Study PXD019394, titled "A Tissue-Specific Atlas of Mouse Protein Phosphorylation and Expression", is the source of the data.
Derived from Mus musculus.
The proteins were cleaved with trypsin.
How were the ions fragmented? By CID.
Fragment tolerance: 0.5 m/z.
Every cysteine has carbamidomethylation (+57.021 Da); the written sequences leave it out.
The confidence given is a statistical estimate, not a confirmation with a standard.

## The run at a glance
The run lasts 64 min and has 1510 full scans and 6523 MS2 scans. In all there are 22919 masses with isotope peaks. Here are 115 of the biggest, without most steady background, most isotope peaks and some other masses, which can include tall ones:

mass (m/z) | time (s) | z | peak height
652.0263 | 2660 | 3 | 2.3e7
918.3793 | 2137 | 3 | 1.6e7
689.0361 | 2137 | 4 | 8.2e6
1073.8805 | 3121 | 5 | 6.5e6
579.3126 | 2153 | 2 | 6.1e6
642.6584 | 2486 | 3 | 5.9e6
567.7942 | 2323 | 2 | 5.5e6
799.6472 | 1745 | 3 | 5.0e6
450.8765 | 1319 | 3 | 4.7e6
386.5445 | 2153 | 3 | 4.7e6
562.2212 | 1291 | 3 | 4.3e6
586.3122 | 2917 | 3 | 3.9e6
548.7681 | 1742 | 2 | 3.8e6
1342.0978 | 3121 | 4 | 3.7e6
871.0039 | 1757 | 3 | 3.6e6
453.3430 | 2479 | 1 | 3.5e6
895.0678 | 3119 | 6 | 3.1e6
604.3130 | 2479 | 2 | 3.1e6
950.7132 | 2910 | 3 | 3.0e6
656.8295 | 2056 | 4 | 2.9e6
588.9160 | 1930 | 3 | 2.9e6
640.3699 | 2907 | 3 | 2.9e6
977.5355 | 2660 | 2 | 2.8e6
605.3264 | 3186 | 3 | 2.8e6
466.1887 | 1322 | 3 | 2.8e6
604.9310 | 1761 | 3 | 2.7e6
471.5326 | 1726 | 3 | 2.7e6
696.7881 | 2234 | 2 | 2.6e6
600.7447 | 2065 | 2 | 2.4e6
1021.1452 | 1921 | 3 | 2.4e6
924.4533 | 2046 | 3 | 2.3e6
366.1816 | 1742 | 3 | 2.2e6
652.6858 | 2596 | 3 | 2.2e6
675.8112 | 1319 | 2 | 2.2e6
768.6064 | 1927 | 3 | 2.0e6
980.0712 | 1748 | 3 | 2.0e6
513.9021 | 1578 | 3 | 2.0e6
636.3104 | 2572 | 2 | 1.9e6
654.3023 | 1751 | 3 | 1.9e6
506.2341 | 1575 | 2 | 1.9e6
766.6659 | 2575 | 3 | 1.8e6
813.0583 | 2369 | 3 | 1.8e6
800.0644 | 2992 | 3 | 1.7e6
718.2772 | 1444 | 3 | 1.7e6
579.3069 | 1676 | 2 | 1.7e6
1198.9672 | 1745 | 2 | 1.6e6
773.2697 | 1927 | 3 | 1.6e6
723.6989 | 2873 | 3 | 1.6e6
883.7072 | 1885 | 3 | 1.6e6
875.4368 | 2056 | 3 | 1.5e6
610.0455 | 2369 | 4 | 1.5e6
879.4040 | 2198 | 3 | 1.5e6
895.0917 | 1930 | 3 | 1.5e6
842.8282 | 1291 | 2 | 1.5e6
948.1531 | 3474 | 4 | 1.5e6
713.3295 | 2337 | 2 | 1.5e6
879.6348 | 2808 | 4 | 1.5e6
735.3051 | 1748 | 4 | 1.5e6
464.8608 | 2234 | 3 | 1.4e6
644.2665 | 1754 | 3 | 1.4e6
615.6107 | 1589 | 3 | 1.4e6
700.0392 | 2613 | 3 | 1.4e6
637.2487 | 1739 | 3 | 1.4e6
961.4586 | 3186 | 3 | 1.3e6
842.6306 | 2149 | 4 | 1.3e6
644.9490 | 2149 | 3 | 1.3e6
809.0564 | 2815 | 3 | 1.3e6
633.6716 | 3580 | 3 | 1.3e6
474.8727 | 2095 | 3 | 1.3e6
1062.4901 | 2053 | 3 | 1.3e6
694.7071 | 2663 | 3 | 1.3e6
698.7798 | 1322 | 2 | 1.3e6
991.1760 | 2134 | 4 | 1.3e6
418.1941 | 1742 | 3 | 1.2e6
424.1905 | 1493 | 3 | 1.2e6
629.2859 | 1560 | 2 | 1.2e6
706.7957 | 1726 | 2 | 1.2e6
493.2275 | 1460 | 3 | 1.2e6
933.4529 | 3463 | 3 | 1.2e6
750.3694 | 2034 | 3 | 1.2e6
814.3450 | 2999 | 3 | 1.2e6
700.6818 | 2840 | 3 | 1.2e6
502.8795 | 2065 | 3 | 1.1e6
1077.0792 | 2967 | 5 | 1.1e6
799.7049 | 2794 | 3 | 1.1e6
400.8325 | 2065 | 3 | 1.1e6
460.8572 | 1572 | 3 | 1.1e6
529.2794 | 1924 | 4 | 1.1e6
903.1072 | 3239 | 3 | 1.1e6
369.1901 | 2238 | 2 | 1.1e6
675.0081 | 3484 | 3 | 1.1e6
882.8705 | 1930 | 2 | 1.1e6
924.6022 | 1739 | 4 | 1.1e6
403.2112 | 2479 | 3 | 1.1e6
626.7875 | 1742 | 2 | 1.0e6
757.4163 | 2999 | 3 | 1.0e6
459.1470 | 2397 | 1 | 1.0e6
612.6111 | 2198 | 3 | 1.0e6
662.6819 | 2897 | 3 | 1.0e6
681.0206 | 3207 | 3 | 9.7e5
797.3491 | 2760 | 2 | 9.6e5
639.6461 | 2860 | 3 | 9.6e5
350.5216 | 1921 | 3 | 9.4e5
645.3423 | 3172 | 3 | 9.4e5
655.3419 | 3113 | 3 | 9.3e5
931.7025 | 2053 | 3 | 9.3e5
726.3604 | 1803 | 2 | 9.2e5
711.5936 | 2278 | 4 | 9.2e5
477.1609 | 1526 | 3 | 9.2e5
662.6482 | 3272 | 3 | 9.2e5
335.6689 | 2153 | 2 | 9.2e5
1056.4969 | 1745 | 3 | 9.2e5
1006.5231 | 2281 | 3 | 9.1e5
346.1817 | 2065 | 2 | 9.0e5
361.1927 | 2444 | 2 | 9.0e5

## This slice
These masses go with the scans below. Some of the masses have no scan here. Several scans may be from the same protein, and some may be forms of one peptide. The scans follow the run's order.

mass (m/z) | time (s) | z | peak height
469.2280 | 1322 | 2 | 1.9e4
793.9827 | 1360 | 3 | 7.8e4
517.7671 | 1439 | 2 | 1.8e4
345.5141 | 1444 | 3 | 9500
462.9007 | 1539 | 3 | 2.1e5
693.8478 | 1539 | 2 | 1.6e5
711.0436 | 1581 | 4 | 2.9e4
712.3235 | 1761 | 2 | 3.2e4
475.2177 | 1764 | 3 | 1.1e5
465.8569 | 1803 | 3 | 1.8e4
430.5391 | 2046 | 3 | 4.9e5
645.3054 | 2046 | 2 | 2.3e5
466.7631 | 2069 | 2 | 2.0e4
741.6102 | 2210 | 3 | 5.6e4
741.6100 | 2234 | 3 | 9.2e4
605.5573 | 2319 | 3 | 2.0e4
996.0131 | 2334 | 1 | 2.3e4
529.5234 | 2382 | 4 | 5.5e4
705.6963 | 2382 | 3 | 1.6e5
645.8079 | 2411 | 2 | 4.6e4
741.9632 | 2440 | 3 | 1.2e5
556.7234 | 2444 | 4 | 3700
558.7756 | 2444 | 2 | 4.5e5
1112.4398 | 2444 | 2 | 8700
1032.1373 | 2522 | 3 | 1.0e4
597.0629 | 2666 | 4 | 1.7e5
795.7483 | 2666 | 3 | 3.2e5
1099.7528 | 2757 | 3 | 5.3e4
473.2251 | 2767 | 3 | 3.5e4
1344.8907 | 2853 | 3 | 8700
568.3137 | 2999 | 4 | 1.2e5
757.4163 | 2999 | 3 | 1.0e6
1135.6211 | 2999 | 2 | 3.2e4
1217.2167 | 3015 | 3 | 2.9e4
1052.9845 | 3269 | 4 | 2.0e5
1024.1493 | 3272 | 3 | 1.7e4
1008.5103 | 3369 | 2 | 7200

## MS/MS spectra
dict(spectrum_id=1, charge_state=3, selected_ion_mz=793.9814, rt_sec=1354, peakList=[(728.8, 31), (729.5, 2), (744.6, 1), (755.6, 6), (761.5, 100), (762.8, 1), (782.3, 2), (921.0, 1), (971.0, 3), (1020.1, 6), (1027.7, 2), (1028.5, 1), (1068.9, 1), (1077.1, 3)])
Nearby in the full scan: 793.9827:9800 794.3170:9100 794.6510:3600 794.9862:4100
ID: VQS[Phospho]QEETRS[Phospho]DEEDRASEPK - doubtful, 25%; alternatively VQS[Phospho]QEETRSDEEDRAS[Phospho]EPK - doubtful, 15%; alternatively VQSQEETRS[Phospho]DEEDRAS[Phospho]EPK - doubtful, 5%
Same sequence; the site is what is uncertain.
What each peak is (top candidate): 1077.1 y17^2+; 1020.1 b17-H3PO4^2+; 761.5 parent-H3PO4^3+

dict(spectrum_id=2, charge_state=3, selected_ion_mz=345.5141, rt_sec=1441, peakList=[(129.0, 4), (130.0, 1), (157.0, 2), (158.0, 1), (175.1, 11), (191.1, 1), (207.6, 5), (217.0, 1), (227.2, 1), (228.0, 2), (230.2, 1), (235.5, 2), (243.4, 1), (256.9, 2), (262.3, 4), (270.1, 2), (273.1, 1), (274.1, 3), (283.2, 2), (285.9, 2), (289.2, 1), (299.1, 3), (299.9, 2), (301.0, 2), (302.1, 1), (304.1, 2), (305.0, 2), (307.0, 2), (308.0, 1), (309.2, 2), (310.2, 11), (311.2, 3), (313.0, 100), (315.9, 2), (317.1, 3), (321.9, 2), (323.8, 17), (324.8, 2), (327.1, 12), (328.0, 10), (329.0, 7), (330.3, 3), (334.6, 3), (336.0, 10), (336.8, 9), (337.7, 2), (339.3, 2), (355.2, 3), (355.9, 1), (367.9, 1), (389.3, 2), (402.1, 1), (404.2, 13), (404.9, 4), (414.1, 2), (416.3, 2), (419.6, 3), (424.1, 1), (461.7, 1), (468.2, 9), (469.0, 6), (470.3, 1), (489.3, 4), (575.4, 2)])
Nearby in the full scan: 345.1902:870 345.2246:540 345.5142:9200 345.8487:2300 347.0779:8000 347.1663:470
ID: VKPES[Phospho]PIGK - fairly confident, 95%
What each peak is: 317.1 y3; 207.6 y4^2+; 404.2 y7^2+; 468.2 y8^2+; 416.3 b7^2+; 355.2 y7-H3PO4^2+; 262.3 b5-H3PO4^2+; 313.0 parent-H3PO4^3+

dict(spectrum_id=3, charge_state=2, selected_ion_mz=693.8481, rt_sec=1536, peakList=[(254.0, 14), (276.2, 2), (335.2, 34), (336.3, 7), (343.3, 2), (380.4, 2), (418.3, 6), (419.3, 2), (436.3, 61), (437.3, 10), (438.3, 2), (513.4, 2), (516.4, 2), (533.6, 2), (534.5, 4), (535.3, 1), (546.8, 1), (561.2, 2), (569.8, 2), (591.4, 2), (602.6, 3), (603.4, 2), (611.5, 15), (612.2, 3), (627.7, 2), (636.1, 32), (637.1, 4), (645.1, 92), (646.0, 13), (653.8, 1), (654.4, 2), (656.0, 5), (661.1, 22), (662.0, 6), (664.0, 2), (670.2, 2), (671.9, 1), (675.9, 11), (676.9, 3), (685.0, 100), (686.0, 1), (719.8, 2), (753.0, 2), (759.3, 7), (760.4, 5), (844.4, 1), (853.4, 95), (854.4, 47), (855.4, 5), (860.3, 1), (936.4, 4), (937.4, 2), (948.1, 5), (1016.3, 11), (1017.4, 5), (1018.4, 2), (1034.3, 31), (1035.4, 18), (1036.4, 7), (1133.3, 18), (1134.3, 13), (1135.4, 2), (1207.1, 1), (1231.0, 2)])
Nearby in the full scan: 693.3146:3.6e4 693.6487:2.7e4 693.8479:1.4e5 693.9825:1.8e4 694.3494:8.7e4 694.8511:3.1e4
ID: RPVT[Phospho]PPSQTPAR - fairly confident, 90%
What each peak is: 343.3 y3; 853.4 y8; 1034.3 y9; 1133.3 y10; 254.0 b2; 936.4 y9-H3PO4; 335.2 b3-H2O; 436.3 b4-H3PO4; 603.4 a5; 1016.3 y9-H2O or a9; 645.1 parent-H3PO4^2+; 685.0 parent-H2O^2+; 437.3 b4-H3PO4 13C; 854.4 y8 13C; 937.4 y9-H3PO4 13C; 1134.3 y10 13C

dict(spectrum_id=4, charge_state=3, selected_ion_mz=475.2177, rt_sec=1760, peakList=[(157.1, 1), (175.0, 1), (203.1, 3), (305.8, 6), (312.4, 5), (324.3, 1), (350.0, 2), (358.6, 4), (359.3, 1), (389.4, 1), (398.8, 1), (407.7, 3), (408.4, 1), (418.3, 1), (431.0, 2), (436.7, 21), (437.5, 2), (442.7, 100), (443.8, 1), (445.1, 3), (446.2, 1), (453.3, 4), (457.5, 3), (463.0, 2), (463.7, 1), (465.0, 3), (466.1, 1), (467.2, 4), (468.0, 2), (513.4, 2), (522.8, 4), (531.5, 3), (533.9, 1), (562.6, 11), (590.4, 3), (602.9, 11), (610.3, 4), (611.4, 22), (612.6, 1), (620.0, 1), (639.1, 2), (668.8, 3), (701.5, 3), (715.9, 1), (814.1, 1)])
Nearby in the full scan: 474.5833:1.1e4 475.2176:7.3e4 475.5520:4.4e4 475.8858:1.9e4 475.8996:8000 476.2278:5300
ID: SDCQRS[Phospho]PPGVLK - confident, 99%
What each peak is: 610.3 y6; 305.8 y6^2+; 467.2 y8^2+; 531.5 y9^2+; 611.4 y10^2+; 668.8 y11^2+; 203.1 b2; 562.6 y10-H3PO4^2+; 358.6 b6-H3PO4^2+; 590.4 b11-H3PO4^2+; 442.7 parent-H3PO4^3+

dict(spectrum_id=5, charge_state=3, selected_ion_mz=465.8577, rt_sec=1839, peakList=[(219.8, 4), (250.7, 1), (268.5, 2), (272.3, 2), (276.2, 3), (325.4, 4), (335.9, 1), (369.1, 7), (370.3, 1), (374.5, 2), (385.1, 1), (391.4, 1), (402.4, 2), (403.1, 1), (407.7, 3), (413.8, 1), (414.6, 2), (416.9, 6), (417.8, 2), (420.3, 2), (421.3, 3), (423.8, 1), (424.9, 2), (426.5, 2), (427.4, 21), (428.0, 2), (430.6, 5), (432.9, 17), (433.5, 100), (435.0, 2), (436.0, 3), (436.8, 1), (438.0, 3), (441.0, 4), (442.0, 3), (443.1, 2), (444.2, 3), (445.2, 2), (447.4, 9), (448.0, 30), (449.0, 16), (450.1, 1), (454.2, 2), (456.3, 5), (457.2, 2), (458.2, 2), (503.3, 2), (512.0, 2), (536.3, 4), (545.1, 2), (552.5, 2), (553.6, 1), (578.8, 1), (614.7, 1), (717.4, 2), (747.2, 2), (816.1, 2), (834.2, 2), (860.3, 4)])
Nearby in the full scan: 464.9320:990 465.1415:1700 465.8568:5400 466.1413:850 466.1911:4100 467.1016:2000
ID: YEHDSDLS[Phospho]PPR - confident, 98%
What each peak is: 369.1 y3; 536.3 y4; 325.4 y5^2+; 747.2 b6; 860.3 b7; 219.8 y4-H3PO4^2+; 276.2 y5-H3PO4^2+; 433.5 parent-H3PO4^3+

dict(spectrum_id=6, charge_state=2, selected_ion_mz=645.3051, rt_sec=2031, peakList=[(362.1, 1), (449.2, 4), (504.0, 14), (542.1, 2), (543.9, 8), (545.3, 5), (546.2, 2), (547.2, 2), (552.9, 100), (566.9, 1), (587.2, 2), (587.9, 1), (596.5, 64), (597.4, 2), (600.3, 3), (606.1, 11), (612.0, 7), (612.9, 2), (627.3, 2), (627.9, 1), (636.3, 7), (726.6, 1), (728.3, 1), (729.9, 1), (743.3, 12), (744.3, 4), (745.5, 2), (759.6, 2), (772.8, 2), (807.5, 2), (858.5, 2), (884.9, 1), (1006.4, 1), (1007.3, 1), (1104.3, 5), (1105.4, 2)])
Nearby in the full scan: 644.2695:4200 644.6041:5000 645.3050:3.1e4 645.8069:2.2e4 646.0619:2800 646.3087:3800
ID: GKPPS[Phospho]PTPWSR - confident, 98%
What each peak is: 545.3 y4; 743.3 y6; 1104.3 y9; 552.9 y9^2+; 547.2 b5; 1006.4 y9-H3PO4; 543.9 y9-H2O^2+; 449.2 b5-H3PO4; 504.0 y9-H3PO4^2+ or y8^2+; 596.5 parent-H3PO4^2+; 636.3 parent-H2O^2+; 1105.4 y9 13C

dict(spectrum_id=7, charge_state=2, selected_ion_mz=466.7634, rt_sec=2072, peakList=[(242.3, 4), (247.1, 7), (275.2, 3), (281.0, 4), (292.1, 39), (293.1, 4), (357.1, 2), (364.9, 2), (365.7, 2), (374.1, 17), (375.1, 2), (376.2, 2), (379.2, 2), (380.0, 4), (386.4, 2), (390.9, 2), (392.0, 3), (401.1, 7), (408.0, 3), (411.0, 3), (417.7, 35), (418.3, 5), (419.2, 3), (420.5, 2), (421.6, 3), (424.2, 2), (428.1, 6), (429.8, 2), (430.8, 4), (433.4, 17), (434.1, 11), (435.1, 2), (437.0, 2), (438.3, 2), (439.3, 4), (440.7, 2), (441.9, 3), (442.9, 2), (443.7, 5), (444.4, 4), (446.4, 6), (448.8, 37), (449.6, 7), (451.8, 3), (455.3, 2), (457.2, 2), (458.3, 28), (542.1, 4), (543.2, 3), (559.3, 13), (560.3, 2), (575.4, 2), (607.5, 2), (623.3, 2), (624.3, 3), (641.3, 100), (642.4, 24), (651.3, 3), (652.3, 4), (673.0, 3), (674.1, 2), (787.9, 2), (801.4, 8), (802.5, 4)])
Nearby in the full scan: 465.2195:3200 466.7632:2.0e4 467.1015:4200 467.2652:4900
ID: YQGPLVQK - fairly confident, 90%
What each peak is: 374.1 y3; 641.3 y6; 292.1 b2; 559.3 b5; 624.3 y6-NH3; 428.1 b4-H2O; 375.1 y3 13C; 560.3 b5 13C; 642.4 y6 13C

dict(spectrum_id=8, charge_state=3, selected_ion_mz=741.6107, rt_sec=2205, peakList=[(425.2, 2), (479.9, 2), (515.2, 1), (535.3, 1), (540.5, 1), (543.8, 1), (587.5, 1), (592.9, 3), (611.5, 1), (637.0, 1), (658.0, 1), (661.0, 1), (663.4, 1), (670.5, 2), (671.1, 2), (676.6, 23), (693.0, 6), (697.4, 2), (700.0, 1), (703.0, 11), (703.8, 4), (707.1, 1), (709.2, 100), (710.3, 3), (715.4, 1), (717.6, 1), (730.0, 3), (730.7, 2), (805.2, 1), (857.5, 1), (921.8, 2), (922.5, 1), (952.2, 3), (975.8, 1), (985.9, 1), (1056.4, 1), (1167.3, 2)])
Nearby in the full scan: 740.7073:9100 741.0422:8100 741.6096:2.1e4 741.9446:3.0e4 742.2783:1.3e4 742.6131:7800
ID: HQQES[Phospho]DFSGAYS[Phospho]DADLHR - fairly confident, 95%
What each peak is: 592.9 y10^2+; 952.2 b7; 479.9 y8-H3PO4^2+; 709.2 parent-H3PO4^3+

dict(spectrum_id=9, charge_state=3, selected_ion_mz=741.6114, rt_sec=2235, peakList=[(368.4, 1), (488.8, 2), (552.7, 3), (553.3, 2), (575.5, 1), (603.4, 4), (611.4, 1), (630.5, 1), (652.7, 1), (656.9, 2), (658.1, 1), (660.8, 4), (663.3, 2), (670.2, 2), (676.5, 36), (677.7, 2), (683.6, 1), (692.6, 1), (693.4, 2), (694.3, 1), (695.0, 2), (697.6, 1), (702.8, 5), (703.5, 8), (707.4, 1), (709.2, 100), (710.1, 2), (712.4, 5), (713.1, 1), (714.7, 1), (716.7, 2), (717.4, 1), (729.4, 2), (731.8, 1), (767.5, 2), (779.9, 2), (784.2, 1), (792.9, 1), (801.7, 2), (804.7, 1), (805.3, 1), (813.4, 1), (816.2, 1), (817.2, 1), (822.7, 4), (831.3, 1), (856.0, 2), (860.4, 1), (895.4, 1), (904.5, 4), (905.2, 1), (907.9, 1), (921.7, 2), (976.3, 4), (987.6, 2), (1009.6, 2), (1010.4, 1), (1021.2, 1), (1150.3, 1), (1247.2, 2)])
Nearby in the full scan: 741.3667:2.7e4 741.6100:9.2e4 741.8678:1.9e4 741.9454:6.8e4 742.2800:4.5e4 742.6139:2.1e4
ID: HQQES[Phospho]DFS[Phospho]GAYSDADLHR - fairly confident, 90%
What each peak is: 488.8 y8^2+; 552.7 y10^2+; 767.5 y13^2+; 1247.2 b10; 660.8 y12-H3PO4^2+; 709.2 parent-H3PO4^3+

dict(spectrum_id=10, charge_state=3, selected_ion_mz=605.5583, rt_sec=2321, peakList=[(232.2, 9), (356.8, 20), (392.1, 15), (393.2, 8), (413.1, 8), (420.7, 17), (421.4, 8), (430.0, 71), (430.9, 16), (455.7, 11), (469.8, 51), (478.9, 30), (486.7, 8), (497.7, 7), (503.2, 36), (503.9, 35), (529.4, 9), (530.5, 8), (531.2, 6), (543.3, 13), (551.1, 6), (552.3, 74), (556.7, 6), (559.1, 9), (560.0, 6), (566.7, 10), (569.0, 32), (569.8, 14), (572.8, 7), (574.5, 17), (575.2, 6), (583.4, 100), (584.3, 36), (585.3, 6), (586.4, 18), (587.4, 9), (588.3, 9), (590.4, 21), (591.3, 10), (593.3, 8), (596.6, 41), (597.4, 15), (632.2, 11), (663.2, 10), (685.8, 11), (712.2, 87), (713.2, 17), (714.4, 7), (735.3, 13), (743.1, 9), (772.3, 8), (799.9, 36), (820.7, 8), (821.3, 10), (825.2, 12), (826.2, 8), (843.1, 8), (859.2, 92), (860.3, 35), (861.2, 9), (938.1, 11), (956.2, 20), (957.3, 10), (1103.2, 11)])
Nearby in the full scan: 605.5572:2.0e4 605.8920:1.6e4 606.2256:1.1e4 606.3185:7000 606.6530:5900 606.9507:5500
ID: RGSGS[Phospho]ACSLFCCCGR - tentative, 45%; alternatively RGS[Phospho]GSACSLFCCCGR - tentative, 40%; alternatively RGSGSACS[Phospho]LFCCCGR - doubtful, 10%
Same sequence; the site is what is uncertain.
What each peak is (top candidate): 232.2 y2; 392.1 y3; 712.2 y5; 356.8 y5^2+; 859.2 y6; 486.7 y7^2+; 843.1 b8; 956.2 b9; 478.9 b9^2+; 1103.2 b10; 632.2 b11^2+; 825.2 b8-H2O; 413.1 b8-H2O^2+; 469.8 b9-H2O^2+; 503.2 b10-H3PO4^2+; 543.3 b10-H2O^2+; 583.4 b11-H3PO4^2+; 663.2 b12-H3PO4^2+; 430.0 b9-H3PO4^2+ or y6^2+; 552.3 b10^2+ or y4; 713.2 y5 13C; 860.3 y6 13C; 957.3 b9 13C

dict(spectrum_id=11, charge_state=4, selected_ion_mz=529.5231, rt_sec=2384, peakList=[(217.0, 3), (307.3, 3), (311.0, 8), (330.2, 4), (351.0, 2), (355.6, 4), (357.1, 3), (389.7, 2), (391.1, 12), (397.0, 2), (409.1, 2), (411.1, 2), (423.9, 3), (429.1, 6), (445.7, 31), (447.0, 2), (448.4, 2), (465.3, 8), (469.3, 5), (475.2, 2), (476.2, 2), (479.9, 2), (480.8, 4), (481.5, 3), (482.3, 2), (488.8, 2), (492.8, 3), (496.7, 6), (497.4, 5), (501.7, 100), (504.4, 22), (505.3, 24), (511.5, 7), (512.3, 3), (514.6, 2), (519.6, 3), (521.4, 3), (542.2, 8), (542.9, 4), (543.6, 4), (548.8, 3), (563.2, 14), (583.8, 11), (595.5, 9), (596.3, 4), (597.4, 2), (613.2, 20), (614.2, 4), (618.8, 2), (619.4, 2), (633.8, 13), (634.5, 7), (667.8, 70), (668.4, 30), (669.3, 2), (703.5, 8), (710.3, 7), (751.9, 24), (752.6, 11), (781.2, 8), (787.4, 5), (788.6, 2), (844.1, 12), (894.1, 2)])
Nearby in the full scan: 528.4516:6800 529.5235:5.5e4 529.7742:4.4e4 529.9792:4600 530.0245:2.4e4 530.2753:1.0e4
ID: SELVLAPAPAPAATHS[Phospho]PLHR - fairly confident, 90%; alternatively SELVLAPAPAPAAT[Phospho]HSPLHR - doubtful, 10%
Same sequence; the site is what is uncertain.
What each peak is (top candidate): 583.8 y10^2+; 667.8 y12^2+; 445.7 y12^3+; 751.9 y14^2+; 501.7 y14^3+; 787.4 y15^2+; 844.1 y16^2+; 633.8 y18^3+; 217.0 b2; 429.1 b4; 542.2 b5; 613.2 b6; 710.3 b7; 781.2 b8; 391.1 b8^2+; 475.2 b10^2+; 618.8 y12-H3PO4^2+; 563.2 y16^3+ or y17-H3PO4^3+; 505.3 parent-H3PO4^4+; 614.2 b6 13C

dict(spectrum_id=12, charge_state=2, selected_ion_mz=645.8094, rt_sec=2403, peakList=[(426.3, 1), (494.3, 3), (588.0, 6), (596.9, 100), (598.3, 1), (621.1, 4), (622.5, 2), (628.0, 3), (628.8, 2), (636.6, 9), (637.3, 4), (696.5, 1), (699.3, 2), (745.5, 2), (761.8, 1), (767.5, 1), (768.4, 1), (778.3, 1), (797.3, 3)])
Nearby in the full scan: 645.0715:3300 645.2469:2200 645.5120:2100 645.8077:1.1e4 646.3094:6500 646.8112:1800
ID: RSIS[Phospho]ASDLSFK - tentative, 45%; alternatively RS[Phospho]ISASDLSFK - tentative, 40%
Same sequence; the site is what is uncertain.
What each peak is (top candidate): 494.3 y4; 797.3 b7; 426.3 b4-H3PO4; 699.3 b7-H3PO4; 596.9 parent-H3PO4^2+; 636.6 parent-H2O^2+

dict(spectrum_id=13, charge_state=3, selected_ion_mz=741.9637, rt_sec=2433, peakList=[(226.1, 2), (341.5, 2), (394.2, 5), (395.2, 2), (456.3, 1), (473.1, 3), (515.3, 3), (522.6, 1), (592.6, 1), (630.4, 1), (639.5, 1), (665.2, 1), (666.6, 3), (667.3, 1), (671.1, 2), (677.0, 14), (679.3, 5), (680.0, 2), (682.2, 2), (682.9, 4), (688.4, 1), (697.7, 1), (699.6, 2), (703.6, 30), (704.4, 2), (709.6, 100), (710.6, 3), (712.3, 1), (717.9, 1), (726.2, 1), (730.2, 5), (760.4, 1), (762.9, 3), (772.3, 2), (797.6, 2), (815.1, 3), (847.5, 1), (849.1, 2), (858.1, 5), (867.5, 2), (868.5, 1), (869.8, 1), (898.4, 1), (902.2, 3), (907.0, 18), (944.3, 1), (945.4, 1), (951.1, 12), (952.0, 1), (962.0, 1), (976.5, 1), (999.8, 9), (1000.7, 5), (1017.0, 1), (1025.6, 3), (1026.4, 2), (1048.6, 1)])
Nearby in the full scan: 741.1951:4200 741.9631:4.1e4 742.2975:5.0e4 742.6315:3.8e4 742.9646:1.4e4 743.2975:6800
ID: KPWS[Phospho]QCPGCVFDS[Phospho]PKDR - confident, 99%
What each peak is: 515.3 y4; 682.2 y5; 907.0 y14^2+; 999.8 y15^2+; 858.1 y14-H3PO4^2+; 951.1 y15-H3PO4^2+; 394.2 b3-H2O; 762.9 b12-H2O^2+; 709.6 parent-H3PO4^3+; 395.2 b3-H2O 13C

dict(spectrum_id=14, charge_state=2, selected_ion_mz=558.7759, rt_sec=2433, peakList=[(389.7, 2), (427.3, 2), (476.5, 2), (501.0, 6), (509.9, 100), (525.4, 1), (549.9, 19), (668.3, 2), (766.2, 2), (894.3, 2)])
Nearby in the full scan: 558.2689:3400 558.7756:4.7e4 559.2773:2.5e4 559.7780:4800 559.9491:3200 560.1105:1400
ID: RTLS[Phospho]IDKGF - leaning, 65%; alternatively RT[Phospho]LSIDKGF - doubtful, 25%
Same sequence; the site is what is uncertain.
What each peak is (top candidate): 766.2 b6; 476.5 b8^2+; 668.3 b6-H3PO4; 509.9 parent-H3PO4^2+; 549.9 parent-H2O^2+

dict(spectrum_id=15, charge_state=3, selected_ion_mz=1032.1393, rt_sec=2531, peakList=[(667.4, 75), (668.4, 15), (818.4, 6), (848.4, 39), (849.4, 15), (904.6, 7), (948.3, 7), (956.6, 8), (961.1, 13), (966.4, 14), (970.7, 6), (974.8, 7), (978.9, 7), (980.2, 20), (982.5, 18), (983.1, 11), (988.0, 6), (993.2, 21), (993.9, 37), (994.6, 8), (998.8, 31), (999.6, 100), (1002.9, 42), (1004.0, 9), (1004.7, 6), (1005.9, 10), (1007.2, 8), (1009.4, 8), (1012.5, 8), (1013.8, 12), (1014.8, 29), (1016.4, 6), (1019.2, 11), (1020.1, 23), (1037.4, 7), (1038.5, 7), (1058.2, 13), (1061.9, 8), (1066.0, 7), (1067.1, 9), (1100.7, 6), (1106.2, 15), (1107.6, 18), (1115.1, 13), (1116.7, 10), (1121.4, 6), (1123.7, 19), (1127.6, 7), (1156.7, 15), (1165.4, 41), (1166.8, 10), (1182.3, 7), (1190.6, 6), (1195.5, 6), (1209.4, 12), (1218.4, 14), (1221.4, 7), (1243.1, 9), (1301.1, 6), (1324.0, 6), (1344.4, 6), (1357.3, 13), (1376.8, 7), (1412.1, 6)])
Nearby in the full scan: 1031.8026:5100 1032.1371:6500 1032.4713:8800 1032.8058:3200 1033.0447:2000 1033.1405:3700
ID: HNELGTTTGGS[Phospho]PENGEGTELAIT[Phospho]PPAVKR as its M+1 isotope - tentative, 45%; alternatively HNELGTTTGGSPENGEGT[Phospho]ELAIT[Phospho]PPAVKR as its M+1 isotope - doubtful, 10%; alternatively HNELGTT[Phospho]TGGSPENGEGTELAIT[Phospho]PPAVKR as its M+1 isotope - doubtful, 10%; alternatively HNELGTTT[Phospho]GGSPENGEGTELAIT[Phospho]PPAVKR as its M+1 isotope - doubtful, 5%
Same sequence; the site is what is uncertain.
What each peak is (top candidate): 667.4 y6; 848.4 y7; 980.2 y18^2+; 1357.3 y26^2+; 974.8 b19^2+; 1067.1 b21^2+; 1123.7 b22^2+; 1127.6 y10-H2O; 1037.4 b11-H3PO4; 1344.4 b13-NH3; 982.5 b20-H3PO4^2+; 1165.4 b23-H3PO4^2+; 999.6 parent-H3PO4^3+; 668.4 y6 13C; 849.4 y7 13C

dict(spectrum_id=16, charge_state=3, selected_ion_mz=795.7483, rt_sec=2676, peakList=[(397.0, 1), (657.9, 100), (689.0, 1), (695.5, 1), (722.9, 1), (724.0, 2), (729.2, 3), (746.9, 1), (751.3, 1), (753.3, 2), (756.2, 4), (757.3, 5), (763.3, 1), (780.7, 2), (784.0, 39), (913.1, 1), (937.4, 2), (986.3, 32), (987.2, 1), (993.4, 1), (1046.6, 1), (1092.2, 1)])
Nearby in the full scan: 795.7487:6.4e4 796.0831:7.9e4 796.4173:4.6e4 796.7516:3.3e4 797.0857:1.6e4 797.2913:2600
ID: EATLPPVS[Phospho]PPKAALSVDEVEKK - fairly confident, 85%
What each peak is: 756.2 y14^2+; 986.3 y18^2+; 657.9 y18^3+; 729.2 y20^3+

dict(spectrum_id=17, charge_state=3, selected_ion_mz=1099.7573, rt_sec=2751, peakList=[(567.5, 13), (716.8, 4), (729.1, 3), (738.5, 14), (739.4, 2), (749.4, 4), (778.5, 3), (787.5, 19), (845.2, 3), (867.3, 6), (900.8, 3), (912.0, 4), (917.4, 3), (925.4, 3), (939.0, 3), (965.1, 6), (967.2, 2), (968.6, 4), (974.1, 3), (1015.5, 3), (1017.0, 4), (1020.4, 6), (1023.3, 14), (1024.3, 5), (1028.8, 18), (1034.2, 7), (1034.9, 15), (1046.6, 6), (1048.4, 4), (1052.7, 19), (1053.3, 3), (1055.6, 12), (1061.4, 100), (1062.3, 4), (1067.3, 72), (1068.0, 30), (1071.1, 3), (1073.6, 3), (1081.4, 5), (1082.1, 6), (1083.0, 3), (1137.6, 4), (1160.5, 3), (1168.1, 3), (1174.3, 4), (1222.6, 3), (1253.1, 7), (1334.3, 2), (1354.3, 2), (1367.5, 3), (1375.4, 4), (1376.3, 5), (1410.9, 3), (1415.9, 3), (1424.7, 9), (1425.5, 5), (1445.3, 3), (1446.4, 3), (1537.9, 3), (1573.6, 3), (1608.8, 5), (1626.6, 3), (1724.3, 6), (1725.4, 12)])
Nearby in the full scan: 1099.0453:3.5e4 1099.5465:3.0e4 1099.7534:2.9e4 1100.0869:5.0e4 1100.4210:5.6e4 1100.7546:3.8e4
ID: GPAGS[Phospho]PCEEGDDVEEDGTS[Phospho]DLRDEASSVTR - tentative, 50%; alternatively GPAGS[Phospho]PCEEGDDVEEDGT[Phospho]SDLRDEASSVTR - doubtful, 25%; alternatively GPAGS[Phospho]PCEEGDDVEEDGTSDLRDEAS[Phospho]SVTR - doubtful, 5%; alternatively GPAGS[Phospho]PCEEGDDVEEDGTSDLRDEASS[Phospho]VTR - doubtful, 5%
Same sequence; the site is what is uncertain.
What each peak is (top candidate): 749.4 y7; 1020.4 y9; 567.5 y10^2+; 1573.6 y14; 787.5 y14^2+; 1023.3 y18^2+; 1424.7 y25^2+; 965.1 b9; 1724.3 b16; 738.5 y14-H3PO4^2+; 867.3 b9-H3PO4; 1168.1 b22-H3PO4^2+; 1067.3 parent-H3PO4^3+

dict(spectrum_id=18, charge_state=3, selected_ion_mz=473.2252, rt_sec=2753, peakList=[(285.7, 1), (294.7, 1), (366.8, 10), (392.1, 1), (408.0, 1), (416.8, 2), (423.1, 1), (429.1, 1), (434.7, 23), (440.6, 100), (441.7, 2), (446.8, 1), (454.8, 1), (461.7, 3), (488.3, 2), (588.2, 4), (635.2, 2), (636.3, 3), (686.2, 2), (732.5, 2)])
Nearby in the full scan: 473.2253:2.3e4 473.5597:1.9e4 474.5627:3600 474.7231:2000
ID: RQS[Phospho]SFPFNLNK - tentative, 60%; alternatively RQSS[Phospho]FPFNLNK - tentative, 40%
Same sequence; the site is what is uncertain.
What each peak is (top candidate): 488.3 y4; 732.5 y6; 366.8 y6^2+; 686.2 b5; 636.3 b10^2+; 588.2 b5-H3PO4; 440.6 parent-H3PO4^3+

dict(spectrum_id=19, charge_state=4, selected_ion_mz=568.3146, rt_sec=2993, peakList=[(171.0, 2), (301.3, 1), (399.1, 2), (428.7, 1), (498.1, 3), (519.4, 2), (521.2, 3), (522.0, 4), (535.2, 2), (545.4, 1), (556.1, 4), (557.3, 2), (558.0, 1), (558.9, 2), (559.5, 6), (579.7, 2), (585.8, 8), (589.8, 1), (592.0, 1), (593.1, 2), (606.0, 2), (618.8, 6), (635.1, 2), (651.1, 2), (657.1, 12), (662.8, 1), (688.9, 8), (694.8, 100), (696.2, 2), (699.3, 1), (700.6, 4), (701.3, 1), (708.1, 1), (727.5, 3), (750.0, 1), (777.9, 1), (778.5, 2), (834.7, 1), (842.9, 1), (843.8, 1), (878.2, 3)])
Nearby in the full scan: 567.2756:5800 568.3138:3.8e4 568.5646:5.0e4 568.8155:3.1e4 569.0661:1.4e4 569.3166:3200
ID: AVLDVAETGTEAAAATGVIGGIRK - fairly confident, 90%
What each peak is: 522.0 y11^2+; 593.1 y13^2+; 171.0 b2; 498.1 b5; 694.8 y22-H2O^3+; 657.1 y14^2+ or y21-H2O^3+

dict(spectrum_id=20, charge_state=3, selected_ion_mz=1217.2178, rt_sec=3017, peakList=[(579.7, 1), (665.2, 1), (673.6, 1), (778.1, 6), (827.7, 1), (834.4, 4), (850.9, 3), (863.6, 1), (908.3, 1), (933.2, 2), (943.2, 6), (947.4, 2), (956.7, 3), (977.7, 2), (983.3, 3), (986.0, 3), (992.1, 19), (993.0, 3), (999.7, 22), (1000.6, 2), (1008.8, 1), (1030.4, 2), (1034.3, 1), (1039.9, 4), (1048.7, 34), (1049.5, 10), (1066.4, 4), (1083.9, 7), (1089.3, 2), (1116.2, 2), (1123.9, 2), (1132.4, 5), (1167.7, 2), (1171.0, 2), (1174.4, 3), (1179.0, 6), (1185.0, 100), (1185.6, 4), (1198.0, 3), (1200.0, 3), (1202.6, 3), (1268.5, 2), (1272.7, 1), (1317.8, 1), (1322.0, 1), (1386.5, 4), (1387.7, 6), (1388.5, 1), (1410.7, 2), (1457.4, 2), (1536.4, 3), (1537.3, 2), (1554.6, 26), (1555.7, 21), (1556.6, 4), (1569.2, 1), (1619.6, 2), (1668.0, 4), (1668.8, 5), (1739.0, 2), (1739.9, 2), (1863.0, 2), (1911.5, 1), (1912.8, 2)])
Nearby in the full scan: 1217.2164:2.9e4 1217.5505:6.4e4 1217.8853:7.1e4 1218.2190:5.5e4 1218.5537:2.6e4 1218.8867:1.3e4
ID: TEGS[Phospho]PERATREDEEMLALPAPAEAAAESENLER - leaning, 75%; alternatively T[Phospho]EGSPERATREDEEMLALPAPAEAAAESENLER - doubtful, 10%; alternatively TEGSPERAT[Phospho]REDEEMLALPAPAEAAAESENLER - doubtful, 5%
Same sequence; the site is what is uncertain.
What each peak is (top candidate): 1386.5 y13; 1554.6 y15; 778.1 y15^2+; 1668.0 y16; 956.7 b16^2+; 1048.7 b18^2+; 1387.7 b26^2+; 850.9 b15-H3PO4^2+; 943.2 b17-H3PO4^2+; 999.7 b18-H3PO4^2+; 1167.7 b22-H3PO4^2+; 992.1 y19^2+ or b17^2+; 1185.0 parent-H3PO4^3+; 1555.7 y15 13C; 1668.8 y16 13C

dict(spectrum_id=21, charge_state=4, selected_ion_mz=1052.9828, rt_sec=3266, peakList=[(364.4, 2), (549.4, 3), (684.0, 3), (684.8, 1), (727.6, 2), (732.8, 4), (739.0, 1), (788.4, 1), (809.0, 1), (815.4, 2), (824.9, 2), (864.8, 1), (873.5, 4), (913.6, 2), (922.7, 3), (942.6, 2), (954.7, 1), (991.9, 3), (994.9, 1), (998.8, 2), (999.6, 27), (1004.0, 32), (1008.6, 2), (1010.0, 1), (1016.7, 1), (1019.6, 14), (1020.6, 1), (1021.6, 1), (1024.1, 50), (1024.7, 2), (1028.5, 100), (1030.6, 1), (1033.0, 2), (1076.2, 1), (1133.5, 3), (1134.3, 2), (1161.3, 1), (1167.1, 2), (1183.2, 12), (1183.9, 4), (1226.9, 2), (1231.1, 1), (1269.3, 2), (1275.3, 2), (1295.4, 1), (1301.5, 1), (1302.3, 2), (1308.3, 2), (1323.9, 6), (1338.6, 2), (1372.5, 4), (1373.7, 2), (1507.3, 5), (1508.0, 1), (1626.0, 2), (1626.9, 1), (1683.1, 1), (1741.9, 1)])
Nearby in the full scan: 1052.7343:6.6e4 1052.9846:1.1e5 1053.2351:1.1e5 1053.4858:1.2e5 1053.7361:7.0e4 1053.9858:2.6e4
ID: SGFARPGDLEFEDFSQVINRVPS[Phospho]DS[Phospho]SLGTPDGRPELR as its M+1 isotope - doubtful, 35%; alternatively SGFARPGDLEFEDFSQVINRVPS[Phospho]DSS[Phospho]LGTPDGRPELR as its M+1 isotope - doubtful, 25%; alternatively SGFARPGDLEFEDFSQVINRVPS[Phospho]DSSLGT[Phospho]PDGRPELR as its M+1 isotope - doubtful, 10%; alternatively SGFARPGDLEFEDFS[Phospho]QVINRVPSDS[Phospho]SLGTPDGRPELR as its M+1 isotope - doubtful, 5%
Same sequence; the site is what is uncertain.
What each peak is (top candidate): 364.4 y6^2+; 549.4 y10^2+; 998.8 b18^2+; 1133.5 b20^2+; 1183.2 b21^2+; 1372.5 b24^2+; 684.0 y13-H3PO4^2+; 1323.9 b24-H3PO4^2+; 1024.1 b28-H3PO4^3+; 1275.3 b35-H3PO4^3+; 1028.5 parent-H3PO4^4+

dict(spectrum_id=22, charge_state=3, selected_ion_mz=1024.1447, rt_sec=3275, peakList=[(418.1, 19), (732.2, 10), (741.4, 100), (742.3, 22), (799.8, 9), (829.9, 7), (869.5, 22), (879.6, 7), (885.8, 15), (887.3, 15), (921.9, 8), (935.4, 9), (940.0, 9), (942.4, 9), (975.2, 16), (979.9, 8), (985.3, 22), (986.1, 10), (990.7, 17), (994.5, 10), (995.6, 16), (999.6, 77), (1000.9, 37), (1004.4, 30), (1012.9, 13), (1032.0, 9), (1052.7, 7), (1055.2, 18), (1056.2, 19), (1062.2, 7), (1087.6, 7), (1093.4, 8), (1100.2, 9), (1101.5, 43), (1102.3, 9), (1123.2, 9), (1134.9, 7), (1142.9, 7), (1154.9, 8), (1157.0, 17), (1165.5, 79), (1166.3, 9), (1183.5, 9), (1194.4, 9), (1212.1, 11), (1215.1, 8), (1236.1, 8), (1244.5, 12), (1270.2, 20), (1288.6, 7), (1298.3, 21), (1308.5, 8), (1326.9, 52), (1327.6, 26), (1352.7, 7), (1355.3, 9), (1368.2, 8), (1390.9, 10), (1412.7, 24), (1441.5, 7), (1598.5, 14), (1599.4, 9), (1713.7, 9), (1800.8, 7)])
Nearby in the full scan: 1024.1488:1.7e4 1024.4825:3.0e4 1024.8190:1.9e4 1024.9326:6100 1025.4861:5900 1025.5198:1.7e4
ID: [Gln->pyro-Glu]-QPCASQSSLKDINWDSSQWQPLIQDR - confident, 99%
What each peak is: 418.1 y3; 741.4 y6; 869.5 y7; 1183.5 y9; 829.9 y13^2+; 887.3 y14^2+; 1000.9 y16^2+; 942.4 b9; 1298.3 b12; 1412.7 b13; 1598.5 b14; 799.8 b14^2+; 1713.7 b15; 1800.8 b16; 1101.5 b19^2+; 1326.9 b23^2+; 999.6 b18-H2O^2+; 1165.5 b20^2+ or y19^2+; 1599.4 b14 13C

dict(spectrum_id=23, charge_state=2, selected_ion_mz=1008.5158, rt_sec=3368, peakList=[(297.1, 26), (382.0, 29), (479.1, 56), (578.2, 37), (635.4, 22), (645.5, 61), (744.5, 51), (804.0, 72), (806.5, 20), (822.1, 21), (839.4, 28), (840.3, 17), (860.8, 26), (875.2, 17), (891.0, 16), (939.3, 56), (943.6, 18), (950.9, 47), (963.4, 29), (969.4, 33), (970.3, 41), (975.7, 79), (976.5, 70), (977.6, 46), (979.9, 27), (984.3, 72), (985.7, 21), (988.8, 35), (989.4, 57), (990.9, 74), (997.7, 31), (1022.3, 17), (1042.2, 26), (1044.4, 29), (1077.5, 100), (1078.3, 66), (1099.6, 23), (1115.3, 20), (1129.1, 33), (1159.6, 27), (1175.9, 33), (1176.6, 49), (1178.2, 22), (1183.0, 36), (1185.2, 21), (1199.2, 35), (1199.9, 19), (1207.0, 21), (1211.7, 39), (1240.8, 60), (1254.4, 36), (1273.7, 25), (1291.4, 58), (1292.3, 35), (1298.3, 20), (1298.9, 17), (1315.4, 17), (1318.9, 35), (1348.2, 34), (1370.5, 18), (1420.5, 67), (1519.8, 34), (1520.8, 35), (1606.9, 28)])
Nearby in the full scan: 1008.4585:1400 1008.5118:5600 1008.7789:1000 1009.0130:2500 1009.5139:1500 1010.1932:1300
ID: [Gln->pyro-Glu]-QGQLSVEDVTTMVLCKPK - fairly confident, 90%
What each peak is: 645.5 y5; 744.5 y6; 875.2 y7; 1077.5 y9; 1176.6 y10; 1291.4 y11; 1420.5 y12; 1519.8 y13; 1606.9 y14; 804.0 y14^2+; 860.8 y15^2+; 297.1 b3; 939.3 b9; 1159.6 y10-NH3; 1273.7 y11-H2O; 479.1 b5-H2O; 578.2 b6-H2O; 822.1 b8-H2O; 1022.3 b10-H2O; 382.0 a4; 1078.3 y9 13C; 1292.3 y11 13C; 1520.8 y13 13C

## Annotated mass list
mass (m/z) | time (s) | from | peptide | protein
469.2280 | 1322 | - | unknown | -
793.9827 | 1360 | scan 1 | VQS[Phospho]QEETRS[Phospho]DEEDRASEPK (only a guess) | Zc3h18, if the peptide is right
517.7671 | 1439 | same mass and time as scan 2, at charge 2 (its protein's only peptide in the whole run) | VKPES[Phospho]PIGK | Brip1 (rests on one peptide)
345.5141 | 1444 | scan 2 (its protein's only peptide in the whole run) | VKPES[Phospho]PIGK | Brip1 (rests on one peptide)
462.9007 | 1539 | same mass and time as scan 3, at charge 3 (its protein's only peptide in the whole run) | RPVT[Phospho]PPSQTPAR | Tssc4 (rests on one peptide)
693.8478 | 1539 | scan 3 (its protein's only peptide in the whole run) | RPVT[Phospho]PPSQTPAR | Tssc4 (rests on one peptide)
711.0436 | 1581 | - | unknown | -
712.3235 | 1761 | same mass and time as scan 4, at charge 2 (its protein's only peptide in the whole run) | SDCQRS[Phospho]PPGVLK | Trafd1 (rests on one peptide)
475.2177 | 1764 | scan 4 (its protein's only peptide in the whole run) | SDCQRS[Phospho]PPGVLK | Trafd1 (rests on one peptide)
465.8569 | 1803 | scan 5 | YEHDSDLS[Phospho]PPR | Bud13
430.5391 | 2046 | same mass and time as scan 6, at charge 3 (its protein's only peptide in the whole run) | GKPPS[Phospho]PTPWSR | Ccdc61 (rests on one peptide)
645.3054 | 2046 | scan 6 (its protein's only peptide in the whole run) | GKPPS[Phospho]PTPWSR | Ccdc61 (rests on one peptide)
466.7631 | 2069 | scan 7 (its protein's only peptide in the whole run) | YQGPLVQK | Saxo5 (rests on one peptide)
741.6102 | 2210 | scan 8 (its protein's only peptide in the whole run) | HQQES[Phospho]DFSGAYS[Phospho]DADLHR | Usp42 (rests on one peptide)
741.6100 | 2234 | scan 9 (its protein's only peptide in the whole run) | HQQES[Phospho]DFS[Phospho]GAYSDADLHR | Usp42 (rests on one peptide)
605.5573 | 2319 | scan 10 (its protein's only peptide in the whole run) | RGSGS[Phospho]ACSLFCCCGR (site uncertain) | Mcoln1 (rests on one peptide)
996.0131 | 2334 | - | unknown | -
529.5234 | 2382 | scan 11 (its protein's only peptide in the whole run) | SELVLAPAPAPAATHS[Phospho]PLHR (site uncertain) | Sphk2 (rests on one peptide)
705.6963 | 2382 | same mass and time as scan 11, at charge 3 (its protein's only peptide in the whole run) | SELVLAPAPAPAATHS[Phospho]PLHR (site uncertain) | Sphk2 (rests on one peptide)
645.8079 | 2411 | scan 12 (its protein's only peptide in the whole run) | RSIS[Phospho]ASDLSFK (site uncertain) | Ccdc18 (rests on one peptide)
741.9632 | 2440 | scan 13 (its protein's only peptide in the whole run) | KPWS[Phospho]QCPGCVFDS[Phospho]PKDR | Fam170a (rests on one peptide)
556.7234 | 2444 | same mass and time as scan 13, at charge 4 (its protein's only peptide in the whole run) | KPWS[Phospho]QCPGCVFDS[Phospho]PKDR | Fam170a (rests on one peptide)
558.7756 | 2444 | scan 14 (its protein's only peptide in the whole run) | RTLS[Phospho]IDKGF (site uncertain) | Pfkl (rests on one peptide)
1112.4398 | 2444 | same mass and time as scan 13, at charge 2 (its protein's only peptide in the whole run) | KPWS[Phospho]QCPGCVFDS[Phospho]PKDR | Fam170a (rests on one peptide)
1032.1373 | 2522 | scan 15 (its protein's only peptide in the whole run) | HNELGTTTGGS[Phospho]PENGEGTELAIT[Phospho]PPAVKR as its M+1 isotope (only a guess) | Srcap, if the peptide is right (rests on one peptide)
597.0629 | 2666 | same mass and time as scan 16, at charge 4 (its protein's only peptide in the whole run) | EATLPPVS[Phospho]PPKAALSVDEVEKK | Eif4g1 (rests on one peptide)
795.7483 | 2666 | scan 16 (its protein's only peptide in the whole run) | EATLPPVS[Phospho]PPKAALSVDEVEKK | Eif4g1 (rests on one peptide)
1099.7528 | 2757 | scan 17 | GPAGS[Phospho]PCEEGDDVEEDGTS[Phospho]DLRDEASSVTR (site uncertain) | Zc3h18
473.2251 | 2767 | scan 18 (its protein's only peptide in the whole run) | RQS[Phospho]SFPFNLNK (site uncertain) | Ppp2r5d (rests on one peptide)
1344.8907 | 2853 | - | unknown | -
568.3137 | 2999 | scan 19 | AVLDVAETGTEAAAATGVIGGIRK | Serpina3k
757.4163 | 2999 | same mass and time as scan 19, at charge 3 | AVLDVAETGTEAAAATGVIGGIRK | Serpina3k
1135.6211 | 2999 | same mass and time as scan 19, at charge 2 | AVLDVAETGTEAAAATGVIGGIRK | Serpina3k
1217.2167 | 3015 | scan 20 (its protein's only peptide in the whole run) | TEGS[Phospho]PERATREDEEMLALPAPAEAAAESENLER (site uncertain) | Mlh1 (rests on one peptide)
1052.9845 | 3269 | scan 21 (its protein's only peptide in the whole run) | SGFARPGDLEFEDFSQVINRVPS[Phospho]DS[Phospho]SLGTPDGRPELR as its M+1 isotope (only a guess) | Trip10, if the peptide is right (rests on one peptide)
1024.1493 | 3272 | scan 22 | [Gln->pyro-Glu]-QPCASQSSLKDINWDSSQWQPLIQDR | Upf1
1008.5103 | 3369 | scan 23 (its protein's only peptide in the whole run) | [Gln->pyro-Glu]-QGQLSVEDVTTMVLCKPK | Bbip1 (rests on one peptide)